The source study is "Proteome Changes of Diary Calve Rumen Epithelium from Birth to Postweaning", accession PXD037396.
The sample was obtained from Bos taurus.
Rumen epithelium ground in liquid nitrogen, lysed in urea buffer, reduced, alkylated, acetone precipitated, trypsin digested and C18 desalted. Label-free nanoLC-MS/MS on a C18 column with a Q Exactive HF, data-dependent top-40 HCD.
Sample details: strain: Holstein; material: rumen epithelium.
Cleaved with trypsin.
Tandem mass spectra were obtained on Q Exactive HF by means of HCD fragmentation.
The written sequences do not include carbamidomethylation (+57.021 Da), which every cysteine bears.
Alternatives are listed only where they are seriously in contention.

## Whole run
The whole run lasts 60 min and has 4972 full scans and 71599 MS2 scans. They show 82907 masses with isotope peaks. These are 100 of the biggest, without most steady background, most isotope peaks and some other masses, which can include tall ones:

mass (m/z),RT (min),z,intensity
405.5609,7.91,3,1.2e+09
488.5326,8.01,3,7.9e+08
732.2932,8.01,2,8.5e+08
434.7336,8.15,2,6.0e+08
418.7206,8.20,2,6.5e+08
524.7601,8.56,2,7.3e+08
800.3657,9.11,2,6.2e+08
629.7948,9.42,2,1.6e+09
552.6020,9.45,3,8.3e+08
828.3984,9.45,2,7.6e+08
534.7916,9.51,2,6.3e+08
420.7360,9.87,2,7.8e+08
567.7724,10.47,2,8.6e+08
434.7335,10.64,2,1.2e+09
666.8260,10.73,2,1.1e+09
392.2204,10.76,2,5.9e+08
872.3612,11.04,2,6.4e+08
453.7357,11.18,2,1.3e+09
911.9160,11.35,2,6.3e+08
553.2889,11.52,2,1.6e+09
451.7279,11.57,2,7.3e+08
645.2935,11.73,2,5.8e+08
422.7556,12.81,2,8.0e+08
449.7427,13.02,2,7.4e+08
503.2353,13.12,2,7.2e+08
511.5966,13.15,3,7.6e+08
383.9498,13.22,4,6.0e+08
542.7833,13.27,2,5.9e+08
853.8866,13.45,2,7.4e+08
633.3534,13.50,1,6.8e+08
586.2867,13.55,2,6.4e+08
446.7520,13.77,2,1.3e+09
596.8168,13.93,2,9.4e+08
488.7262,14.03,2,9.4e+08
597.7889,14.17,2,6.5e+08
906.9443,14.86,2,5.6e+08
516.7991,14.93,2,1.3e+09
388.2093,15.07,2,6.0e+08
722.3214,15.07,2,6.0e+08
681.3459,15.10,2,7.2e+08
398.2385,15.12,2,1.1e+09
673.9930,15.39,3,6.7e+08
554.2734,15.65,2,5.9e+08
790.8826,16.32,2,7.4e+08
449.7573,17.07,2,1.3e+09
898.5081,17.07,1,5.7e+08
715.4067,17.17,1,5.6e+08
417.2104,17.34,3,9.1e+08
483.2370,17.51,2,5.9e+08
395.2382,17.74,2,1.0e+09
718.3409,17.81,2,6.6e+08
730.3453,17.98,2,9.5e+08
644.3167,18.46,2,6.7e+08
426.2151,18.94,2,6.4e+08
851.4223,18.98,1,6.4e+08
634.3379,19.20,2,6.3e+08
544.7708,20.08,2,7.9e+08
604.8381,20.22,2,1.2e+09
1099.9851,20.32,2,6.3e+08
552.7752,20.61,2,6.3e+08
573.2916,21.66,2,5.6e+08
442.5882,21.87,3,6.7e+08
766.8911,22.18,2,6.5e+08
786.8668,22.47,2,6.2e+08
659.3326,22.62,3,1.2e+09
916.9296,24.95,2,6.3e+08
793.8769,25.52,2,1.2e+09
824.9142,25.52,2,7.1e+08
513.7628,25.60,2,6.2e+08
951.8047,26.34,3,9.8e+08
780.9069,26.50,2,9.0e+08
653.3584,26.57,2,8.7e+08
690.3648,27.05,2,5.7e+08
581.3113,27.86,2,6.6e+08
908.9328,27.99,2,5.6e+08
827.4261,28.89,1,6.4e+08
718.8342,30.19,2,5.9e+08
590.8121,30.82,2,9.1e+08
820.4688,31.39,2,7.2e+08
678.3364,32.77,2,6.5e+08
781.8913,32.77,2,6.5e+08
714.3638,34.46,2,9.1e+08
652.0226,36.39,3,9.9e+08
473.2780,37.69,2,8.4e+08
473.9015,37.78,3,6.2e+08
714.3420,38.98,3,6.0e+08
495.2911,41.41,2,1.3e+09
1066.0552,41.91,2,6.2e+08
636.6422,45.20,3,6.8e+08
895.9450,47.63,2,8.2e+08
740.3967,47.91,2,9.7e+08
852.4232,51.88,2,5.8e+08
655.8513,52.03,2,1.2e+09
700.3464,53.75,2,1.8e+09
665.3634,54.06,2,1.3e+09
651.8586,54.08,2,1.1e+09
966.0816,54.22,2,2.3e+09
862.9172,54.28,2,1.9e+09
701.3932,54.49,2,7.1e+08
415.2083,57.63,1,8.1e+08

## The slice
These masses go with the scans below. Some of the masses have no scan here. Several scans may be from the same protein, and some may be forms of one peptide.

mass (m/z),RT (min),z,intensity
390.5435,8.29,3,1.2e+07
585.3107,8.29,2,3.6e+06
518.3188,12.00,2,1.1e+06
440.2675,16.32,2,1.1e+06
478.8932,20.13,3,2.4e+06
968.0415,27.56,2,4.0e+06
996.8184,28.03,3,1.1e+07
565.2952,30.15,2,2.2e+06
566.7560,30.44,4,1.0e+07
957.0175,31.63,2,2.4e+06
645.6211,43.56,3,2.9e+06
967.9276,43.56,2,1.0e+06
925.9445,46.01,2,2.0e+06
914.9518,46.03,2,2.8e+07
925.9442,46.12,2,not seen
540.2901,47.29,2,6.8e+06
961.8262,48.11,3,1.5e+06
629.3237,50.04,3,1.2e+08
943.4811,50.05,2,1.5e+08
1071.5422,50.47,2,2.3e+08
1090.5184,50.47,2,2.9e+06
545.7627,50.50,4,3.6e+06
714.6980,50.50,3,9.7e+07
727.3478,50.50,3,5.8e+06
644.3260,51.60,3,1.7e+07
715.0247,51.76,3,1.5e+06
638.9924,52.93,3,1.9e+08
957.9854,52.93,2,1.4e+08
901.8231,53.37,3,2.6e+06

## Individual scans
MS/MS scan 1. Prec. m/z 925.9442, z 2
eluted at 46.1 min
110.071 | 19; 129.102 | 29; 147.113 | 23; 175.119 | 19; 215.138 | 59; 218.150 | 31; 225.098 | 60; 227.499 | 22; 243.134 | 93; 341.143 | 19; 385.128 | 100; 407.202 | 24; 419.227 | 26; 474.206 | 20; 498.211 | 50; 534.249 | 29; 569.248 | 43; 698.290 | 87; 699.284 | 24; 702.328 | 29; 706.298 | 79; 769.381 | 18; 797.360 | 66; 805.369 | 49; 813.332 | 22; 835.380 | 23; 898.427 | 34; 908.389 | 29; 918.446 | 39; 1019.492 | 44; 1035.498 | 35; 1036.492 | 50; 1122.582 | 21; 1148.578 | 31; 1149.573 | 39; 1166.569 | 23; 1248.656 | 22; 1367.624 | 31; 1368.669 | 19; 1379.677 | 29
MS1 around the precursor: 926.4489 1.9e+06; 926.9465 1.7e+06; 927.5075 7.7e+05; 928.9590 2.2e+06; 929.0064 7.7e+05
Annotated peaks: none made
Best match: unassigned

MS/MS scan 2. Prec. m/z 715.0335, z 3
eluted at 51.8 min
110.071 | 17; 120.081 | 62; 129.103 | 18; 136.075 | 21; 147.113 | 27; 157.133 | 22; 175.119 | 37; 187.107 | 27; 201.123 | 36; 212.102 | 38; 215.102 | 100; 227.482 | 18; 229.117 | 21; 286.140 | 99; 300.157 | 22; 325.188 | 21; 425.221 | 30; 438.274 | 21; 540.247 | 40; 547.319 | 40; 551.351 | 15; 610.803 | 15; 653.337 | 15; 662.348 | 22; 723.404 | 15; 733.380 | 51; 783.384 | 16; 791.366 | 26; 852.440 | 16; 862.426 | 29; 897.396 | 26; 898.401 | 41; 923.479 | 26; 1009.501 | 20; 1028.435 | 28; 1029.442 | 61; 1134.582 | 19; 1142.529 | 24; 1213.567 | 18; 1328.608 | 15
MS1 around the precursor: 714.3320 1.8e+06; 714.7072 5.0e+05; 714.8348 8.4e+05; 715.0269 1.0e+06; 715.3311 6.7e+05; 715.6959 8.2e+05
Annotated peaks: 175.119: y1 +R | 547.319: y5 | 662.348: y6 +N[+0.9840] | 733.380: y7 +A | 862.426: y8 +E | 1009.501: y9 +F | 610.803: y11++ +PN | 212.102: b3 +PGG | 325.188: b4 +L | 438.274: b5 +L | 551.351: b6 +L | 723.404: b8 +GD | 852.440: b9 +E | 923.479: b10 +A | 1134.582: b12 +PN | 286.140: internal LGD | 120.081: immonium F
Best match: PGGLLLGDEAPNFEAN[+0.9840]TTIGR
Chance of being right: 90%
Source protein: Peroxiredoxin-6 (PRDX6, O77834)

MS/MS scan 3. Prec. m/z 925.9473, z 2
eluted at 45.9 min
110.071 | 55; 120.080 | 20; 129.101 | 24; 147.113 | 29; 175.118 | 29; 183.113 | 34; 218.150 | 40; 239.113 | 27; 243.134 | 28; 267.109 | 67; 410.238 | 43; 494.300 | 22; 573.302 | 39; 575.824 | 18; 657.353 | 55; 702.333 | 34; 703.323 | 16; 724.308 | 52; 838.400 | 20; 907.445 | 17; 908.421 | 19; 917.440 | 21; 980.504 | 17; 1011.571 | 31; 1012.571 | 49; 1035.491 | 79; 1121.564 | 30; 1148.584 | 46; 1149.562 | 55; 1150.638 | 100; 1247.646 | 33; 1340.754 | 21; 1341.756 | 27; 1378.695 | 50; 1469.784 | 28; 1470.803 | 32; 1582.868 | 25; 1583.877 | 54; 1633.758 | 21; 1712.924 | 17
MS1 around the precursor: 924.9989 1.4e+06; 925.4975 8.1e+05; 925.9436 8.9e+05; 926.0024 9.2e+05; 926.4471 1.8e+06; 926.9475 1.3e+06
Annotated peaks: 147.113: y1 +K | 218.150: y2 +A | 724.308: y6 | 1035.491: y9 +PTI | 1148.584: y10 +L | 1247.646: y11 +V | 1378.695: y12 +M | 1633.758: b15 | 129.101: y1-H2O | 917.440: precursor-NH3++
Best match: NGDSVMVLPTIPEEEAK with a sodium ion in place of a proton (+21.982 Da); the site is not settled
Chance of being right: 40%
Source protein: Peroxiredoxin-6 (PRDX6, O77834), if the peptide is right

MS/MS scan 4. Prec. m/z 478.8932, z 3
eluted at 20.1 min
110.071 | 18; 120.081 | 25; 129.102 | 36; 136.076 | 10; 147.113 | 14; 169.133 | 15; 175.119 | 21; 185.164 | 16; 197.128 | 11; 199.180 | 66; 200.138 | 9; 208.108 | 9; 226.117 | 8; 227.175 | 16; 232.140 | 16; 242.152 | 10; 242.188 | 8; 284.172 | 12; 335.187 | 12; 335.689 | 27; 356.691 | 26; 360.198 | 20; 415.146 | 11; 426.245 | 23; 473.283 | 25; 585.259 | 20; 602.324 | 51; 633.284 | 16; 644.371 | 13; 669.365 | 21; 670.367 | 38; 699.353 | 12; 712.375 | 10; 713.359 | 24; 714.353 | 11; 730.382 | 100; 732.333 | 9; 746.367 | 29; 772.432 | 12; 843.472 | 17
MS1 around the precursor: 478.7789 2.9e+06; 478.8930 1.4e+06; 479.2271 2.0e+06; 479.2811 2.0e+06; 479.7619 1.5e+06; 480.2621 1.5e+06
Annotated peaks: 147.113: y1 +K | 284.172: y2 +H | 585.259: y5 +GED | 732.333: y6 +F | 197.128: b2 +PV | 129.102: y1-H2O | 169.133: a2 | 110.071: immonium H | 120.081: immonium F | 136.076: immonium Y
Best match: PVYSANAFGEDHK
Chance of being right: 90%
Source protein: Solute carrier family 26 member 3 (SLC26A3, F1N207)

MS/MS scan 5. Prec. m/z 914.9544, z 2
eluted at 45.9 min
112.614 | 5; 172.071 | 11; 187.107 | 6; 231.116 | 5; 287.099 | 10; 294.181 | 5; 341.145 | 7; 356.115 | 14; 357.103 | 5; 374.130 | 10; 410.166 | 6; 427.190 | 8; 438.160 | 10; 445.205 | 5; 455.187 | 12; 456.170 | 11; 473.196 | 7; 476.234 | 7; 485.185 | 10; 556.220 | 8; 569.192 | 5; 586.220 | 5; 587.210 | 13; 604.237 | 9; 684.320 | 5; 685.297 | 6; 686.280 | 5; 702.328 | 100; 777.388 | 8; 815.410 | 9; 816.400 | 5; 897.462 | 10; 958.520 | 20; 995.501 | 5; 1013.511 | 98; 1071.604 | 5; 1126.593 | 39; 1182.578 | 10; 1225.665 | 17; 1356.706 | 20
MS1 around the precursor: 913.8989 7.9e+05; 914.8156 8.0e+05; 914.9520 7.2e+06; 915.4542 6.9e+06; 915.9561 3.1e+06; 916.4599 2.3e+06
Annotated peaks: 476.234: y4 | 702.328: y6 +PE | 815.410: y7 +I | 1013.511: y9 +PT | 1126.593: y10 +L | 1225.665: y11 +V | 1356.706: y12 +M | 172.071: b2 +NG | 287.099: b3 +D | 374.130: b4 +S | 473.196: b5 +V | 604.237: b6 +M | 684.320: y6-H2O | 995.501: y9-H2O | 356.115: b4-H2O | 357.103: b4-NH3 | 455.187: b5-H2O | 456.170: b5-NH3 | 587.210: b6-NH3 | 685.297: b7-H2O | 686.280: b7-NH3 | 445.205: a5 | 187.107: internal SV | 231.116: internal VM | 485.185: internal PEEE | 556.220: internal PEEEA
Best match: NGDSVMVLPTIPEEEAK
Chance of being right: 99%
Source protein: Peroxiredoxin-6 (PRDX6, O77834)

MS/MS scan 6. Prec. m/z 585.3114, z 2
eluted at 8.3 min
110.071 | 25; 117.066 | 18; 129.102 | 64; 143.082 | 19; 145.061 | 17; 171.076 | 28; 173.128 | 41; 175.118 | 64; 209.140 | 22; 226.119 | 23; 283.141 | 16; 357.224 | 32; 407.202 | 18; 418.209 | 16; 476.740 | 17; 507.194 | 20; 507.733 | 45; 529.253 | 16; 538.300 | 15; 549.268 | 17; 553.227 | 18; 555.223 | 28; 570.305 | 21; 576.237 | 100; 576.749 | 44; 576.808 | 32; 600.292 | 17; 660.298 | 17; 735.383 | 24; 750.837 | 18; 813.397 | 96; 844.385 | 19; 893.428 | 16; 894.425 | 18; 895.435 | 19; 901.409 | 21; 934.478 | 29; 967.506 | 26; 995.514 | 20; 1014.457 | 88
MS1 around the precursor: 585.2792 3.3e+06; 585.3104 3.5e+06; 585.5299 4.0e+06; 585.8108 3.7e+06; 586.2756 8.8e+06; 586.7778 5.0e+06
Annotated peaks: 175.118: y1 +R | 813.397: y7 | 407.202: y7++ | 357.224: b3 +SIR | 735.383: b7 | 418.209: y3-NH3 | 476.740: y8-NH3++ | 173.128: a2 | 110.071: immonium H
Best match: SIRPGHSPYR
Chance of being right: 90%
Source protein: Neutral alpha-glucosidase AB (GANAB, F1N6Y1)

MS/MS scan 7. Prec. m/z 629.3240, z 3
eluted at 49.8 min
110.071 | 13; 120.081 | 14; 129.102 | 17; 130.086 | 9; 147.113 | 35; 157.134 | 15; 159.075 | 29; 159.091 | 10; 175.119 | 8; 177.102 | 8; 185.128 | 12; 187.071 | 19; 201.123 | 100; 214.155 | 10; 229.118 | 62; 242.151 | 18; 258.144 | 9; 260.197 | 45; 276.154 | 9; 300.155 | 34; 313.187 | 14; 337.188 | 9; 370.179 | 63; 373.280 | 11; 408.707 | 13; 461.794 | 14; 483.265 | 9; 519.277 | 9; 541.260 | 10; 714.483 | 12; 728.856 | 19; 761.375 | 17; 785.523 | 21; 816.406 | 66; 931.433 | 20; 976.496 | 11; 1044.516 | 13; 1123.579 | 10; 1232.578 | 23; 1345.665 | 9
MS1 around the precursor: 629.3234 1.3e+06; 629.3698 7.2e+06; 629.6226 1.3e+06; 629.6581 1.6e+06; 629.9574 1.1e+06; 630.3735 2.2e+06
Annotated peaks: 147.113: y1 +K | 276.154: y2 +E | 519.277: y4 +KD | 816.406: y7 +PAE | 408.707: y7++ | 931.433: y8 +D | 1044.516: y9 +L | 1232.578: y11 +GM | 1345.665: y12 +L | 229.118: b2 +DL | 300.155: b3 +A | 129.102: y1-H2O | 130.086: y1-NH3 | 258.144: y2-H2O | 728.856: y13-NH3++ | 201.123: a2 | 157.134: internal LA-CO | 185.128: internal LA | 214.155: internal IQ-CO | 242.151: internal IQ | 313.187: internal AIQ | 541.260: internal PAEKD
Best match: DLAIQLGMLDPAEKDEK
Chance of being right: 99%
Source protein: Peroxiredoxin-6 (PRDX6, O77834)

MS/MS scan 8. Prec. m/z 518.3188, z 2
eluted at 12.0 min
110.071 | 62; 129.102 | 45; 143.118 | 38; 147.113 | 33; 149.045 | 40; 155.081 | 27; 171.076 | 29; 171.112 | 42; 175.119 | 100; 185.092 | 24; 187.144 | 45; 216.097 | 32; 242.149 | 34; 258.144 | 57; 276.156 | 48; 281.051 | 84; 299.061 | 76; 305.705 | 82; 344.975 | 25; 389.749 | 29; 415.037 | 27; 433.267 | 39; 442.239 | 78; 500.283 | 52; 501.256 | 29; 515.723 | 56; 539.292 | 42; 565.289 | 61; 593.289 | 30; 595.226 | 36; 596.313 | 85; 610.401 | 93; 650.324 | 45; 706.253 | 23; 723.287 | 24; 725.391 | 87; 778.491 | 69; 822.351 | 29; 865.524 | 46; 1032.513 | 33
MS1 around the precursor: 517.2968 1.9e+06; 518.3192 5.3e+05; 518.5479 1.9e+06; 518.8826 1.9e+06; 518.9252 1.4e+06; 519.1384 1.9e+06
Annotated peaks: 175.119: y1 +R | 610.401: y5 | 305.705: y5++ | 778.491: y7 +PA | 389.749: y7++ | 865.524: y8 +S | 433.267: y8++ | 171.112: b2 +AV | 258.144: b3 +S | 143.118: a2
Best match: AVSPAPPIKR
Chance of being right: 90%
Source protein: NADH dehydrogenase [ubiquinone] 1 alpha subcomplex subunit 7 (NDUFA7, Q05752)

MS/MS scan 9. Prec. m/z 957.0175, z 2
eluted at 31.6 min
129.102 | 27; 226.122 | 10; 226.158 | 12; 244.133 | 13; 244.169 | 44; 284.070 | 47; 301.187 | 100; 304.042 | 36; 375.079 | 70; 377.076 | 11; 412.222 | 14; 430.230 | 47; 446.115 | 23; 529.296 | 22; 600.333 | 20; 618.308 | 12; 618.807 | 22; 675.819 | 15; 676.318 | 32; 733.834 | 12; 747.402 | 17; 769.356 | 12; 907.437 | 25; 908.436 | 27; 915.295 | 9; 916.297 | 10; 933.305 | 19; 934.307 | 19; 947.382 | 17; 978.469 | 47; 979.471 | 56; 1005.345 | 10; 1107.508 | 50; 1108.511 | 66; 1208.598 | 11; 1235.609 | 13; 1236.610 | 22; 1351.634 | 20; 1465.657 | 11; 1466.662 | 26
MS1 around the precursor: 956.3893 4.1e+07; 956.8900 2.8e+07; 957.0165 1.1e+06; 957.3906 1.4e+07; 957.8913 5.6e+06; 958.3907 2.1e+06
Annotated peaks: 1208.598: y10 | 129.102: y1-H2O | 907.437: y7-H2O | 908.436: y7-NH3
Best match: LHNLVKPSVDYVCQLK
Chance of being right: 60%
Source protein: Glutathione S-transferase LANCL1 (LANCL1, F1MVX2), if the peptide is right

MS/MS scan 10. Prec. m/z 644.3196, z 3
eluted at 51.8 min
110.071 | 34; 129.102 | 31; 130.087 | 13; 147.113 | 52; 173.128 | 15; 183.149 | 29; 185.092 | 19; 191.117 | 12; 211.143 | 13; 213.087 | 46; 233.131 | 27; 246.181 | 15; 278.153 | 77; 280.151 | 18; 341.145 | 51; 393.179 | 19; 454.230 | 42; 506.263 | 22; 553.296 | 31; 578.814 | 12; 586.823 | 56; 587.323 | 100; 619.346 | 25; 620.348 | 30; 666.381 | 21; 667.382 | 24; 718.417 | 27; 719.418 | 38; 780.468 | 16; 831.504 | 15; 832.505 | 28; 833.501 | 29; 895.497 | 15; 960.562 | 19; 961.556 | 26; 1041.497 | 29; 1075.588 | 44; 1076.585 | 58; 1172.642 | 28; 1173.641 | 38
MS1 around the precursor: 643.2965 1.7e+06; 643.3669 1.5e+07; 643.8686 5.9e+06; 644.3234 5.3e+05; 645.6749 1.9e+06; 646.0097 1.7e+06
Annotated peaks: 147.113: y1 +K | 129.102: y1-H2O | 130.087: y1-NH3 | 587.323: y5-NH3 | 233.131: a2 | 110.071: immonium H
Best match: M[+15.9949]IALSIDSVEDHLAWSK
Chance of being right: 50%
Runners-up: MIALSIDSVEDHLAW[+15.9949]SK (confidence 10%)
These differ only in where the modification sits.
Source protein: Peroxiredoxin-6 (PRDX6, O77834), if the peptide is right
Likely interfering peptide: IPDQLVILDMK (2+), giving 211.143: b2 | 278.153: y2 | 393.179: y3 | 454.230: b4 | 506.263: y4 | 619.346: y5 | 666.381: b6 | 718.417: y6 | 831.504: y7

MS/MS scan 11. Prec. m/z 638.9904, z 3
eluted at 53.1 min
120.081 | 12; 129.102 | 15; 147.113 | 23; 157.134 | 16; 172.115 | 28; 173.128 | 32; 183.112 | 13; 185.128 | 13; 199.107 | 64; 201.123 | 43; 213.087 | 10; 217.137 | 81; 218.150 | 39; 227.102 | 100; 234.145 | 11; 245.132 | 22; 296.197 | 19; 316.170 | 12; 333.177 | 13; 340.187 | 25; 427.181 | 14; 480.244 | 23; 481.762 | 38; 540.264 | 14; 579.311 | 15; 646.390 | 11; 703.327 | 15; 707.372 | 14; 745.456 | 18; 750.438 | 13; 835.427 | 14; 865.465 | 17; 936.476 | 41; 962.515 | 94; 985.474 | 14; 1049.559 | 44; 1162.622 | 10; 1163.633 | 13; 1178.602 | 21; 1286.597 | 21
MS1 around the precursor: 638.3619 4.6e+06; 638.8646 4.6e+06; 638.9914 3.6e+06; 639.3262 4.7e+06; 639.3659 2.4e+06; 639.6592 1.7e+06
Annotated peaks: 147.113: y1 +K | 234.145: y2 +S | 985.474: y8 | 1286.597: y11 +DSV | 245.132: b2 +MI | 316.170: b3 +A | 129.102: y1-H2O | 217.137: a2
Best match: MIALSIDSVEDHLAWSK
Chance of being right: 90%
Source protein: Peroxiredoxin-6 (PRDX6, O77834)

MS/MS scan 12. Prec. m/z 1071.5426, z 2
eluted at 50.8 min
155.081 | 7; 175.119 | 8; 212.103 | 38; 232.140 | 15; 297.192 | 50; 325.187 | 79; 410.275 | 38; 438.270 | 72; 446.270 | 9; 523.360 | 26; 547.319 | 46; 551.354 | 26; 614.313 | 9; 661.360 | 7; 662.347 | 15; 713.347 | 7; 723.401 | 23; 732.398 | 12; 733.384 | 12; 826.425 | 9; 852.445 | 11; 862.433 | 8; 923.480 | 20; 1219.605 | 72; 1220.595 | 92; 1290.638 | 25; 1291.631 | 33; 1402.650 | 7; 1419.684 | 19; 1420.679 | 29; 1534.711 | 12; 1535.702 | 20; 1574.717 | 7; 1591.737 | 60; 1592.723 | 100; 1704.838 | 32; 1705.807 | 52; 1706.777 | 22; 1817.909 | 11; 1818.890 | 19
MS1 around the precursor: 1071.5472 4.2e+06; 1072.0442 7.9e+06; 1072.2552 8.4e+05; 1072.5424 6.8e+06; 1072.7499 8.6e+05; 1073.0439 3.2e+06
Compared with scan 2, the neutral mass is about 1.01 Da lighter. The peaks in common include scan 2's b4, b5, b6, b8, b9, b10, y1 and y5.
Annotated peaks: 175.119: y1 +R | 232.140: y2 +G | 446.270: y4 +TI | 547.319: y5 +T | 661.360: y6 +N | 732.398: y7 +A | 1219.605: y11 | 1290.638: y12 +A | 1419.684: y13 +E | 1534.711: y14 +D | 1591.737: y15 +G | 1817.909: y17 +LL | 155.081: b2 +PG | 212.103: b3 +G | 325.187: b4 +L | 438.270: b5 +L | 551.354: b6 +L | 723.401: b8 +GD | 852.445: b9 +E | 923.480: b10 +A | 1402.650: y13-NH3 | 1574.717: y15-NH3 | 297.192: a4 | 410.275: a5 | 523.360: a6 | 1291.631: y12 iso1 | 1420.679: y13 iso1 | 1535.702: y14 iso1
Best match: PGGLLLGDEAPNFEANTTIGR
Chance of being right: 99%
Source protein: Peroxiredoxin-6 (PRDX6, O77834)

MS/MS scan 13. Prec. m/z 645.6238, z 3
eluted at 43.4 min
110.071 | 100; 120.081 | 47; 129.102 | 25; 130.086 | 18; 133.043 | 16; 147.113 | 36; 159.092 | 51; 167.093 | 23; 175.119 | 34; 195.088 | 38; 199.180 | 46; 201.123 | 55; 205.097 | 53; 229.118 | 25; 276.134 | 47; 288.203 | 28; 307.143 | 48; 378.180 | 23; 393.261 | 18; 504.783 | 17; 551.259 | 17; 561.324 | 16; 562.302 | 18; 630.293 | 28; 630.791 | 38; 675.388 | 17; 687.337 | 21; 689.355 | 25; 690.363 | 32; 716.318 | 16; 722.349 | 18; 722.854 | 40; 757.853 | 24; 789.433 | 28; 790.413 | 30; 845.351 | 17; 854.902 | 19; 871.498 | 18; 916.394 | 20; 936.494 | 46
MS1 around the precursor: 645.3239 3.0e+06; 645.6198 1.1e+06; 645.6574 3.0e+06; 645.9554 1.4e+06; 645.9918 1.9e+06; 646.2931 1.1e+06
Annotated peaks: 147.113: y1 +K | 716.318: y5 | 845.351: y6 +E | 916.394: y7 +A | 205.097: b2 +FG | 276.134: b3 +A | 129.102: y1-H2O | 130.086: y1-NH3 | 110.071: immonium H | 120.081: immonium F | 159.092: immonium W
Best match: FGAVWTGDNAAEWDHMK
Chance of being right: 90%
Source protein: Neutral alpha-glucosidase AB (GANAB, F1N6Y1)

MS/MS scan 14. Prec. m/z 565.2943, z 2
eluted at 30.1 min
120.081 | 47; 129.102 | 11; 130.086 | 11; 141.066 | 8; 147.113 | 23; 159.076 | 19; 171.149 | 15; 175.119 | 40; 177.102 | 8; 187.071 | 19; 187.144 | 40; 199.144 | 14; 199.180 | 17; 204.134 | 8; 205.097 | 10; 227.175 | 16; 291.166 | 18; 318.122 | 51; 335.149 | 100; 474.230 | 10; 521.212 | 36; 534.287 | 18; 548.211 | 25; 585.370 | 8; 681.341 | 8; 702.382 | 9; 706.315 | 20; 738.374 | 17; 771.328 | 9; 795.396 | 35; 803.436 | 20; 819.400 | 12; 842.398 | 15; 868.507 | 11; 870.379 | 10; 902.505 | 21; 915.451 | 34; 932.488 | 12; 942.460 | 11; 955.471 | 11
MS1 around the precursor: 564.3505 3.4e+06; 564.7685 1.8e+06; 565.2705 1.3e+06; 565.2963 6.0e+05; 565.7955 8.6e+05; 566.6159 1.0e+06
Annotated peaks: 147.113: y1 +K | 915.451: y8 | 771.328: b7 | 129.102: y1-H2O | 130.086: y1-NH3 | 187.144: a2
Best match: TIAQDYGVLK plus a sodium ion in place of a proton (+21.982 Da), site not determined
Chance of being right: 40%
Source protein: Peroxiredoxin-1 (PRDX1, Q5E947), if the peptide is right

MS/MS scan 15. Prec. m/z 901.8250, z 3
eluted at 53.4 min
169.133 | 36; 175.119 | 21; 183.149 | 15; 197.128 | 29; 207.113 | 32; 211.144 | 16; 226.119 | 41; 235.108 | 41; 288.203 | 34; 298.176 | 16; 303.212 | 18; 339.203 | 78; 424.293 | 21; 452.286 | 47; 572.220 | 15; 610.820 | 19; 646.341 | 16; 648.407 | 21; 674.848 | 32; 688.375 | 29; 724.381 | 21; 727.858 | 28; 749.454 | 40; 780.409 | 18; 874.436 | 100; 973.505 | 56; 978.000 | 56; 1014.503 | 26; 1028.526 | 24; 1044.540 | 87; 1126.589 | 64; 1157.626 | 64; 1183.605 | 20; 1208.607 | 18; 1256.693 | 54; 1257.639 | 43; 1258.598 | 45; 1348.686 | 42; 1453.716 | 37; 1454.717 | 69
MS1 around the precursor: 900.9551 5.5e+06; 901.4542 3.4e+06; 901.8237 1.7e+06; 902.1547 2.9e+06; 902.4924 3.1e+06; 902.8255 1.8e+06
Annotated peaks: 303.212: y2 +RK | 688.375: y6 | 874.436: y8 +GE | 973.505: y9 +V | 1044.540: y10 +A | 1157.626: y11 +I | 1256.693: y12 +V | 978.000: y20++ | 1028.526: y21++ +T | 1126.589: y23++ +PV | 211.144: b2 +LP | 339.203: b3 +Q | 452.286: b4 +L | 648.407: b6 +PV | 749.454: b7 +T | 1348.686: b14 | 183.149: a2 | 424.293: a4 | 169.133: internal PV-CO | 197.128: internal PV | 226.119: internal PQ | 298.176: internal PVT
Best match: LPQLPVTPGMEGAGVVIAVGEGVNDRK
Chance of being right: 95%
Runners-up: PLQLPVTPGMEGAGVVIAVGEGVNDRK (confidence 5%)
Two adjacent residues could be the other way round.
Source protein: Synaptic vesicle membrane protein VAT-1 homolog (VAT1, F1MUP9)

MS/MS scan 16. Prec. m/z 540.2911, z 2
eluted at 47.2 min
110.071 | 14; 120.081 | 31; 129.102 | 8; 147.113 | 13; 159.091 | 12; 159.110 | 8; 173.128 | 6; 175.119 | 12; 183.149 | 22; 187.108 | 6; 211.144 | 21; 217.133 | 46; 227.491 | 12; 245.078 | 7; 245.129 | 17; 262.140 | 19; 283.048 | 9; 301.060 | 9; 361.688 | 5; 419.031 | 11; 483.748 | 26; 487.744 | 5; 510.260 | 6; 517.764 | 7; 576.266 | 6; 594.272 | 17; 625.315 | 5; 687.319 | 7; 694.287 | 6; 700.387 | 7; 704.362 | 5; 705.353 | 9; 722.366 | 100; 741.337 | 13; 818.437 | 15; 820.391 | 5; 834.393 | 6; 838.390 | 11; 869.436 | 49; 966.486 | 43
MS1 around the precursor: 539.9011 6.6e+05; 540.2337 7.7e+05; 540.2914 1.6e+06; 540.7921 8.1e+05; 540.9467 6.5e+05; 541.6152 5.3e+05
Annotated peaks: 147.113: y1 +K | 262.140: y2 +D | 625.315: y5 +IID[+21.9819] | 722.366: y6 +P | 361.688: y6++ | 869.436: y7 +F | 966.486: y8 +P | 483.748: y8++ | 211.144: b2 +LP | 818.437: b7 | 129.102: y1-H2O | 704.362: y6-H2O | 183.149: a2 | 217.133: internal PF-CO | 245.129: internal PF | 576.266: internal PIID[+21.9819]D | 705.353: internal PFPIID[+21.9819] | 120.081: immonium F
Best match: LPFPIIDDK and a sodium ion in place of a proton (+21.982 Da), position not fixed by the fragments
Chance of being right: 90%
Source protein: Peroxiredoxin-6 (PRDX6, O77834)

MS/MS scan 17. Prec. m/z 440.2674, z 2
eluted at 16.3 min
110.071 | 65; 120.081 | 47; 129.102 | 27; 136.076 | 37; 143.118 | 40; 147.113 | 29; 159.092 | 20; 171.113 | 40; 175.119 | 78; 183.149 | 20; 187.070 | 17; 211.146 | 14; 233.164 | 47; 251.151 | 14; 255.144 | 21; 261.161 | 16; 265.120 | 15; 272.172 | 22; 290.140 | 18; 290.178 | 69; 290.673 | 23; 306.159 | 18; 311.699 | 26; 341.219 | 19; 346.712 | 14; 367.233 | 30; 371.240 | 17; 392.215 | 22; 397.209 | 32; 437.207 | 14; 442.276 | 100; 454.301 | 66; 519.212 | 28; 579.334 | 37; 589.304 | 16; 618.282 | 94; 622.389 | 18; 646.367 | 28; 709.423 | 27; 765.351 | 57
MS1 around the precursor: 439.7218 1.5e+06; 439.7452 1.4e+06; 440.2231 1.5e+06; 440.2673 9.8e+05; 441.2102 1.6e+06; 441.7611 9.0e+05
Against scan 8, this peptide measures about 156.10 Da lighter. Shared peaks include that scan's b2. Shifted by that mass, divided by the ion's charge: that scan's y5 to 454.301 (y4 here), y7 to 622.389 (y6 here), y7++ to 311.699 (y6++ here), y8 to 709.423 (y7 here).
Annotated peaks: 147.113: y1 +K | 454.301: y4 +PPI | 622.389: y6 +PA | 311.699: y6++ | 709.423: y7 +S | 171.113: b2 +AV | 129.102: y1-H2O | 143.118: a2
Best match: AVSPAPPIK
Chance of being right: 99%
Source protein: NADH dehydrogenase [ubiquinone] 1 alpha subcomplex subunit 7 (NDUFA7, Q05752)

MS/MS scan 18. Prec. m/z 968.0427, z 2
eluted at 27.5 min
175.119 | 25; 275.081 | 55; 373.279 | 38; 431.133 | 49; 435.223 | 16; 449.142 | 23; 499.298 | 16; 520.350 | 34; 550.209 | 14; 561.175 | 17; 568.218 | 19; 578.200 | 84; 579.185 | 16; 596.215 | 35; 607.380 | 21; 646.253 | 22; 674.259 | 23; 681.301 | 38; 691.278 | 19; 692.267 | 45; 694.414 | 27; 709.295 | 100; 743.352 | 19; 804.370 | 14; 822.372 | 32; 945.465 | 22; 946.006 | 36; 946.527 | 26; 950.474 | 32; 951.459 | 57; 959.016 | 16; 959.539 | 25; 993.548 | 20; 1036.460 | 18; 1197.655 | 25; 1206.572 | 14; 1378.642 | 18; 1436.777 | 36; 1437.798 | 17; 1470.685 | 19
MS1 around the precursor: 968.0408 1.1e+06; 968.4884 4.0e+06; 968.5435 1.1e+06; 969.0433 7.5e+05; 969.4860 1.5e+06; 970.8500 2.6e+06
Annotated peaks: 175.119: y1 +R | 1197.655: y12 | 1436.777: y15 +PAA | 499.298: b4 | 993.548: b10
Best match: LQTRPAAPSAPGTGQLTLR
Chance of being right: 60%
Source protein: Synaptic vesicle membrane protein VAT-1 homolog (VAT1, F1MUP9), if the peptide is right

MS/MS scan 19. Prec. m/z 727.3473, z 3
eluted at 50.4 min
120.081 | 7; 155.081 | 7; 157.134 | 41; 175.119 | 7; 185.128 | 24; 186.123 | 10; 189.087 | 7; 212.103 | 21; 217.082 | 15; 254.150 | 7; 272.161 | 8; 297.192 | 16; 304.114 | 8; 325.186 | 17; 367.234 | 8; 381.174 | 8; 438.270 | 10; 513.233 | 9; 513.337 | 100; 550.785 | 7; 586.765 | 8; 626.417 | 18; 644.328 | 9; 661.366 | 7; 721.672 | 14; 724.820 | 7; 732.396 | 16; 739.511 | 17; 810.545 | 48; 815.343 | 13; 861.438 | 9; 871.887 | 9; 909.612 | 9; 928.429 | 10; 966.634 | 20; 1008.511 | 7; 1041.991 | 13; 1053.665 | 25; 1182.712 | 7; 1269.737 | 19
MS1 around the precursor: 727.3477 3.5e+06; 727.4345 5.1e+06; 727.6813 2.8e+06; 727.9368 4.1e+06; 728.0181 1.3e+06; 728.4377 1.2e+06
Compared with scan 12, this peptide measures about 37.95 Da heavier. Shared peaks include that scan's b2, b3, b4, b5, y1, y6 and y7.
Annotated peaks: 175.119: y1 +R | 661.366: y6 | 732.396: y7 +A | 861.438: y8 +E | 1008.511: y9 +F | 815.343: y15++ | 871.887: y16++ +L | 928.429: y17++ +L | 1041.991: y20++ +GGL | 155.081: b2 +PG | 212.103: b3 +G | 325.186: b4 +L | 438.270: b5 +L | 297.192: a4 | 721.672: precursor-NH3+++ | 254.150: internal TIG-H2O | 272.161: internal TIG | 120.081: immonium F
Best match: PGGLLLGDEAPNFEANTTIGR with a calcium ion in place of two protons (+37.947 Da) (unlocalised)
Chance of being right: 90%
Source protein: Peroxiredoxin-6 (PRDX6, O77834)

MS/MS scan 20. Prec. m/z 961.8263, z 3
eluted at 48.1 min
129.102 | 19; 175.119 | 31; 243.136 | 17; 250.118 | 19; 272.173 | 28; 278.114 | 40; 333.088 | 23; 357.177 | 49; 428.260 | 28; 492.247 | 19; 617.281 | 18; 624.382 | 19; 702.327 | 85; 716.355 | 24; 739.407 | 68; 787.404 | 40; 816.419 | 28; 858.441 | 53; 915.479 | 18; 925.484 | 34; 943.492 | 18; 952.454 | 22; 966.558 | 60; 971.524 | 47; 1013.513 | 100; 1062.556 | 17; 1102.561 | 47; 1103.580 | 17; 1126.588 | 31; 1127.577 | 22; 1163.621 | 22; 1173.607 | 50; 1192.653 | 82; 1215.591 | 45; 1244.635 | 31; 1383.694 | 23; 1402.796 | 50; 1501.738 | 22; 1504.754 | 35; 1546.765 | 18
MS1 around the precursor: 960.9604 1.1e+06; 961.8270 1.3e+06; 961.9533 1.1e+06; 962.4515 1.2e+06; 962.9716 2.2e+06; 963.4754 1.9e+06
Annotated peaks: 702.327: y6 | 1013.513: y9 +PTI | 1126.588: y10 +L | 428.260: b4 | 624.382: b6 +PV | 739.407: b7 +D | 925.484: b8 +W | 129.102: y1-H2O
Best match: RVATPVDWKN[+0.9840]GDSVMVLPTIPEEEAK at M+1
Chance of being right: 80%
Runners-up: RVATPVDWKNGDSVMVLPTIPEEEAK at M+2 (confidence 10%)
Either deamidation, or the instrument picked a heavier isotope.
Source protein: Peroxiredoxin-6 (PRDX6, O77834)

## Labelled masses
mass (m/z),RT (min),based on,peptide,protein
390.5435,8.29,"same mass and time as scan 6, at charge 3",SIRPGHSPYR,GANAB
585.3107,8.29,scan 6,SIRPGHSPYR,GANAB
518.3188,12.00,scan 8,AVSPAPPIKR,NDUFA7
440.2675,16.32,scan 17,AVSPAPPIK,NDUFA7
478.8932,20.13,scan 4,PVYSANAFGEDHK,SLC26A3
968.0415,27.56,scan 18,LQTRPAAPSAPGTGQLTLR (uncertain),"VAT1, if the peptide is right"
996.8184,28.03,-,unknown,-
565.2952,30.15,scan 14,TIAQDYGVLK + a sodium ion in place of a proton (+21.982 Da) (site open) (only a guess),"PRDX1, if the peptide is right"
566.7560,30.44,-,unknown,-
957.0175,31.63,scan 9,LHNLVKPSVDYVCQLK (uncertain),"LANCL1, if the peptide is right"
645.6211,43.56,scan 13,FGAVWTGDNAAEWDHMK,GANAB
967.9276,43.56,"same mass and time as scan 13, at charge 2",FGAVWTGDNAAEWDHMK,GANAB
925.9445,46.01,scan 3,"NGDSVMVLPTIPEEEAK plus a sodium ion in place of a proton (+21.982 Da), site not determined (only a guess)","PRDX6, if the peptide is right"
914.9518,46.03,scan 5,NGDSVMVLPTIPEEEAK,PRDX6
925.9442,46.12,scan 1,unknown,-
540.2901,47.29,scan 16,LPFPIIDDK with a sodium ion in place of a proton (+21.982 Da); the site is not settled,PRDX6
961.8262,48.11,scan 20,RVATPVDWKN[+0.9840]GDSVMVLPTIPEEEAK at M+1 (uncertain),PRDX6
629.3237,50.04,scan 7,DLAIQLGMLDPAEKDEK,PRDX6
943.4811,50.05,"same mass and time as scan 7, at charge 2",DLAIQLGMLDPAEKDEK,PRDX6
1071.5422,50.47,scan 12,PGGLLLGDEAPNFEANTTIGR,PRDX6
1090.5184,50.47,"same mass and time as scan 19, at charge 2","PGGLLLGDEAPNFEANTTIGR, carrying a calcium ion in place of two protons (+37.947 Da) at an undetermined site",PRDX6
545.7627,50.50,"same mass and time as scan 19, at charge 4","PGGLLLGDEAPNFEANTTIGR plus a calcium ion in place of two protons (+37.947 Da), site not determined",PRDX6
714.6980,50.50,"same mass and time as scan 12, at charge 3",PGGLLLGDEAPNFEANTTIGR,PRDX6
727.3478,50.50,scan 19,"PGGLLLGDEAPNFEANTTIGR, carrying a calcium ion in place of two protons (+37.947 Da) at an undetermined site",PRDX6
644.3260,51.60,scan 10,M[+15.9949]IALSIDSVEDHLAWSK (only a guess),"PRDX6, if the peptide is right"
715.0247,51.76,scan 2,PGGLLLGDEAPNFEAN[+0.9840]TTIGR,PRDX6
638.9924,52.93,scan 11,MIALSIDSVEDHLAWSK,PRDX6
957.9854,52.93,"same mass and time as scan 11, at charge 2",MIALSIDSVEDHLAWSK,PRDX6
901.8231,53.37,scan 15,LPQLPVTPGMEGAGVVIAVGEGVNDRK,VAT1

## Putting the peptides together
- Scans 2, 5, 7, 11, 12, 16, 19 and 20: 6 peptides of Peroxiredoxin-6 (PRDX6, O77834). These scans cover residues 2-22, 68-84, 98-106, 109-125 and 174-199 of its 224 residues. Scans 3 and 10 may belong here too.
- Scans 6 and 13: 2 peptides of Neutral alpha-glucosidase AB (GANAB, F1N6Y1). These scans cover residues 52-61 and 633-649 of its 966 residues.
- Scans 8 and 17: 2 peptides of NADH dehydrogenase [ubiquinone] 1 alpha subcomplex subunit 7 (NDUFA7, Q05752). These scans cover residues 94-103 of its 113 residues.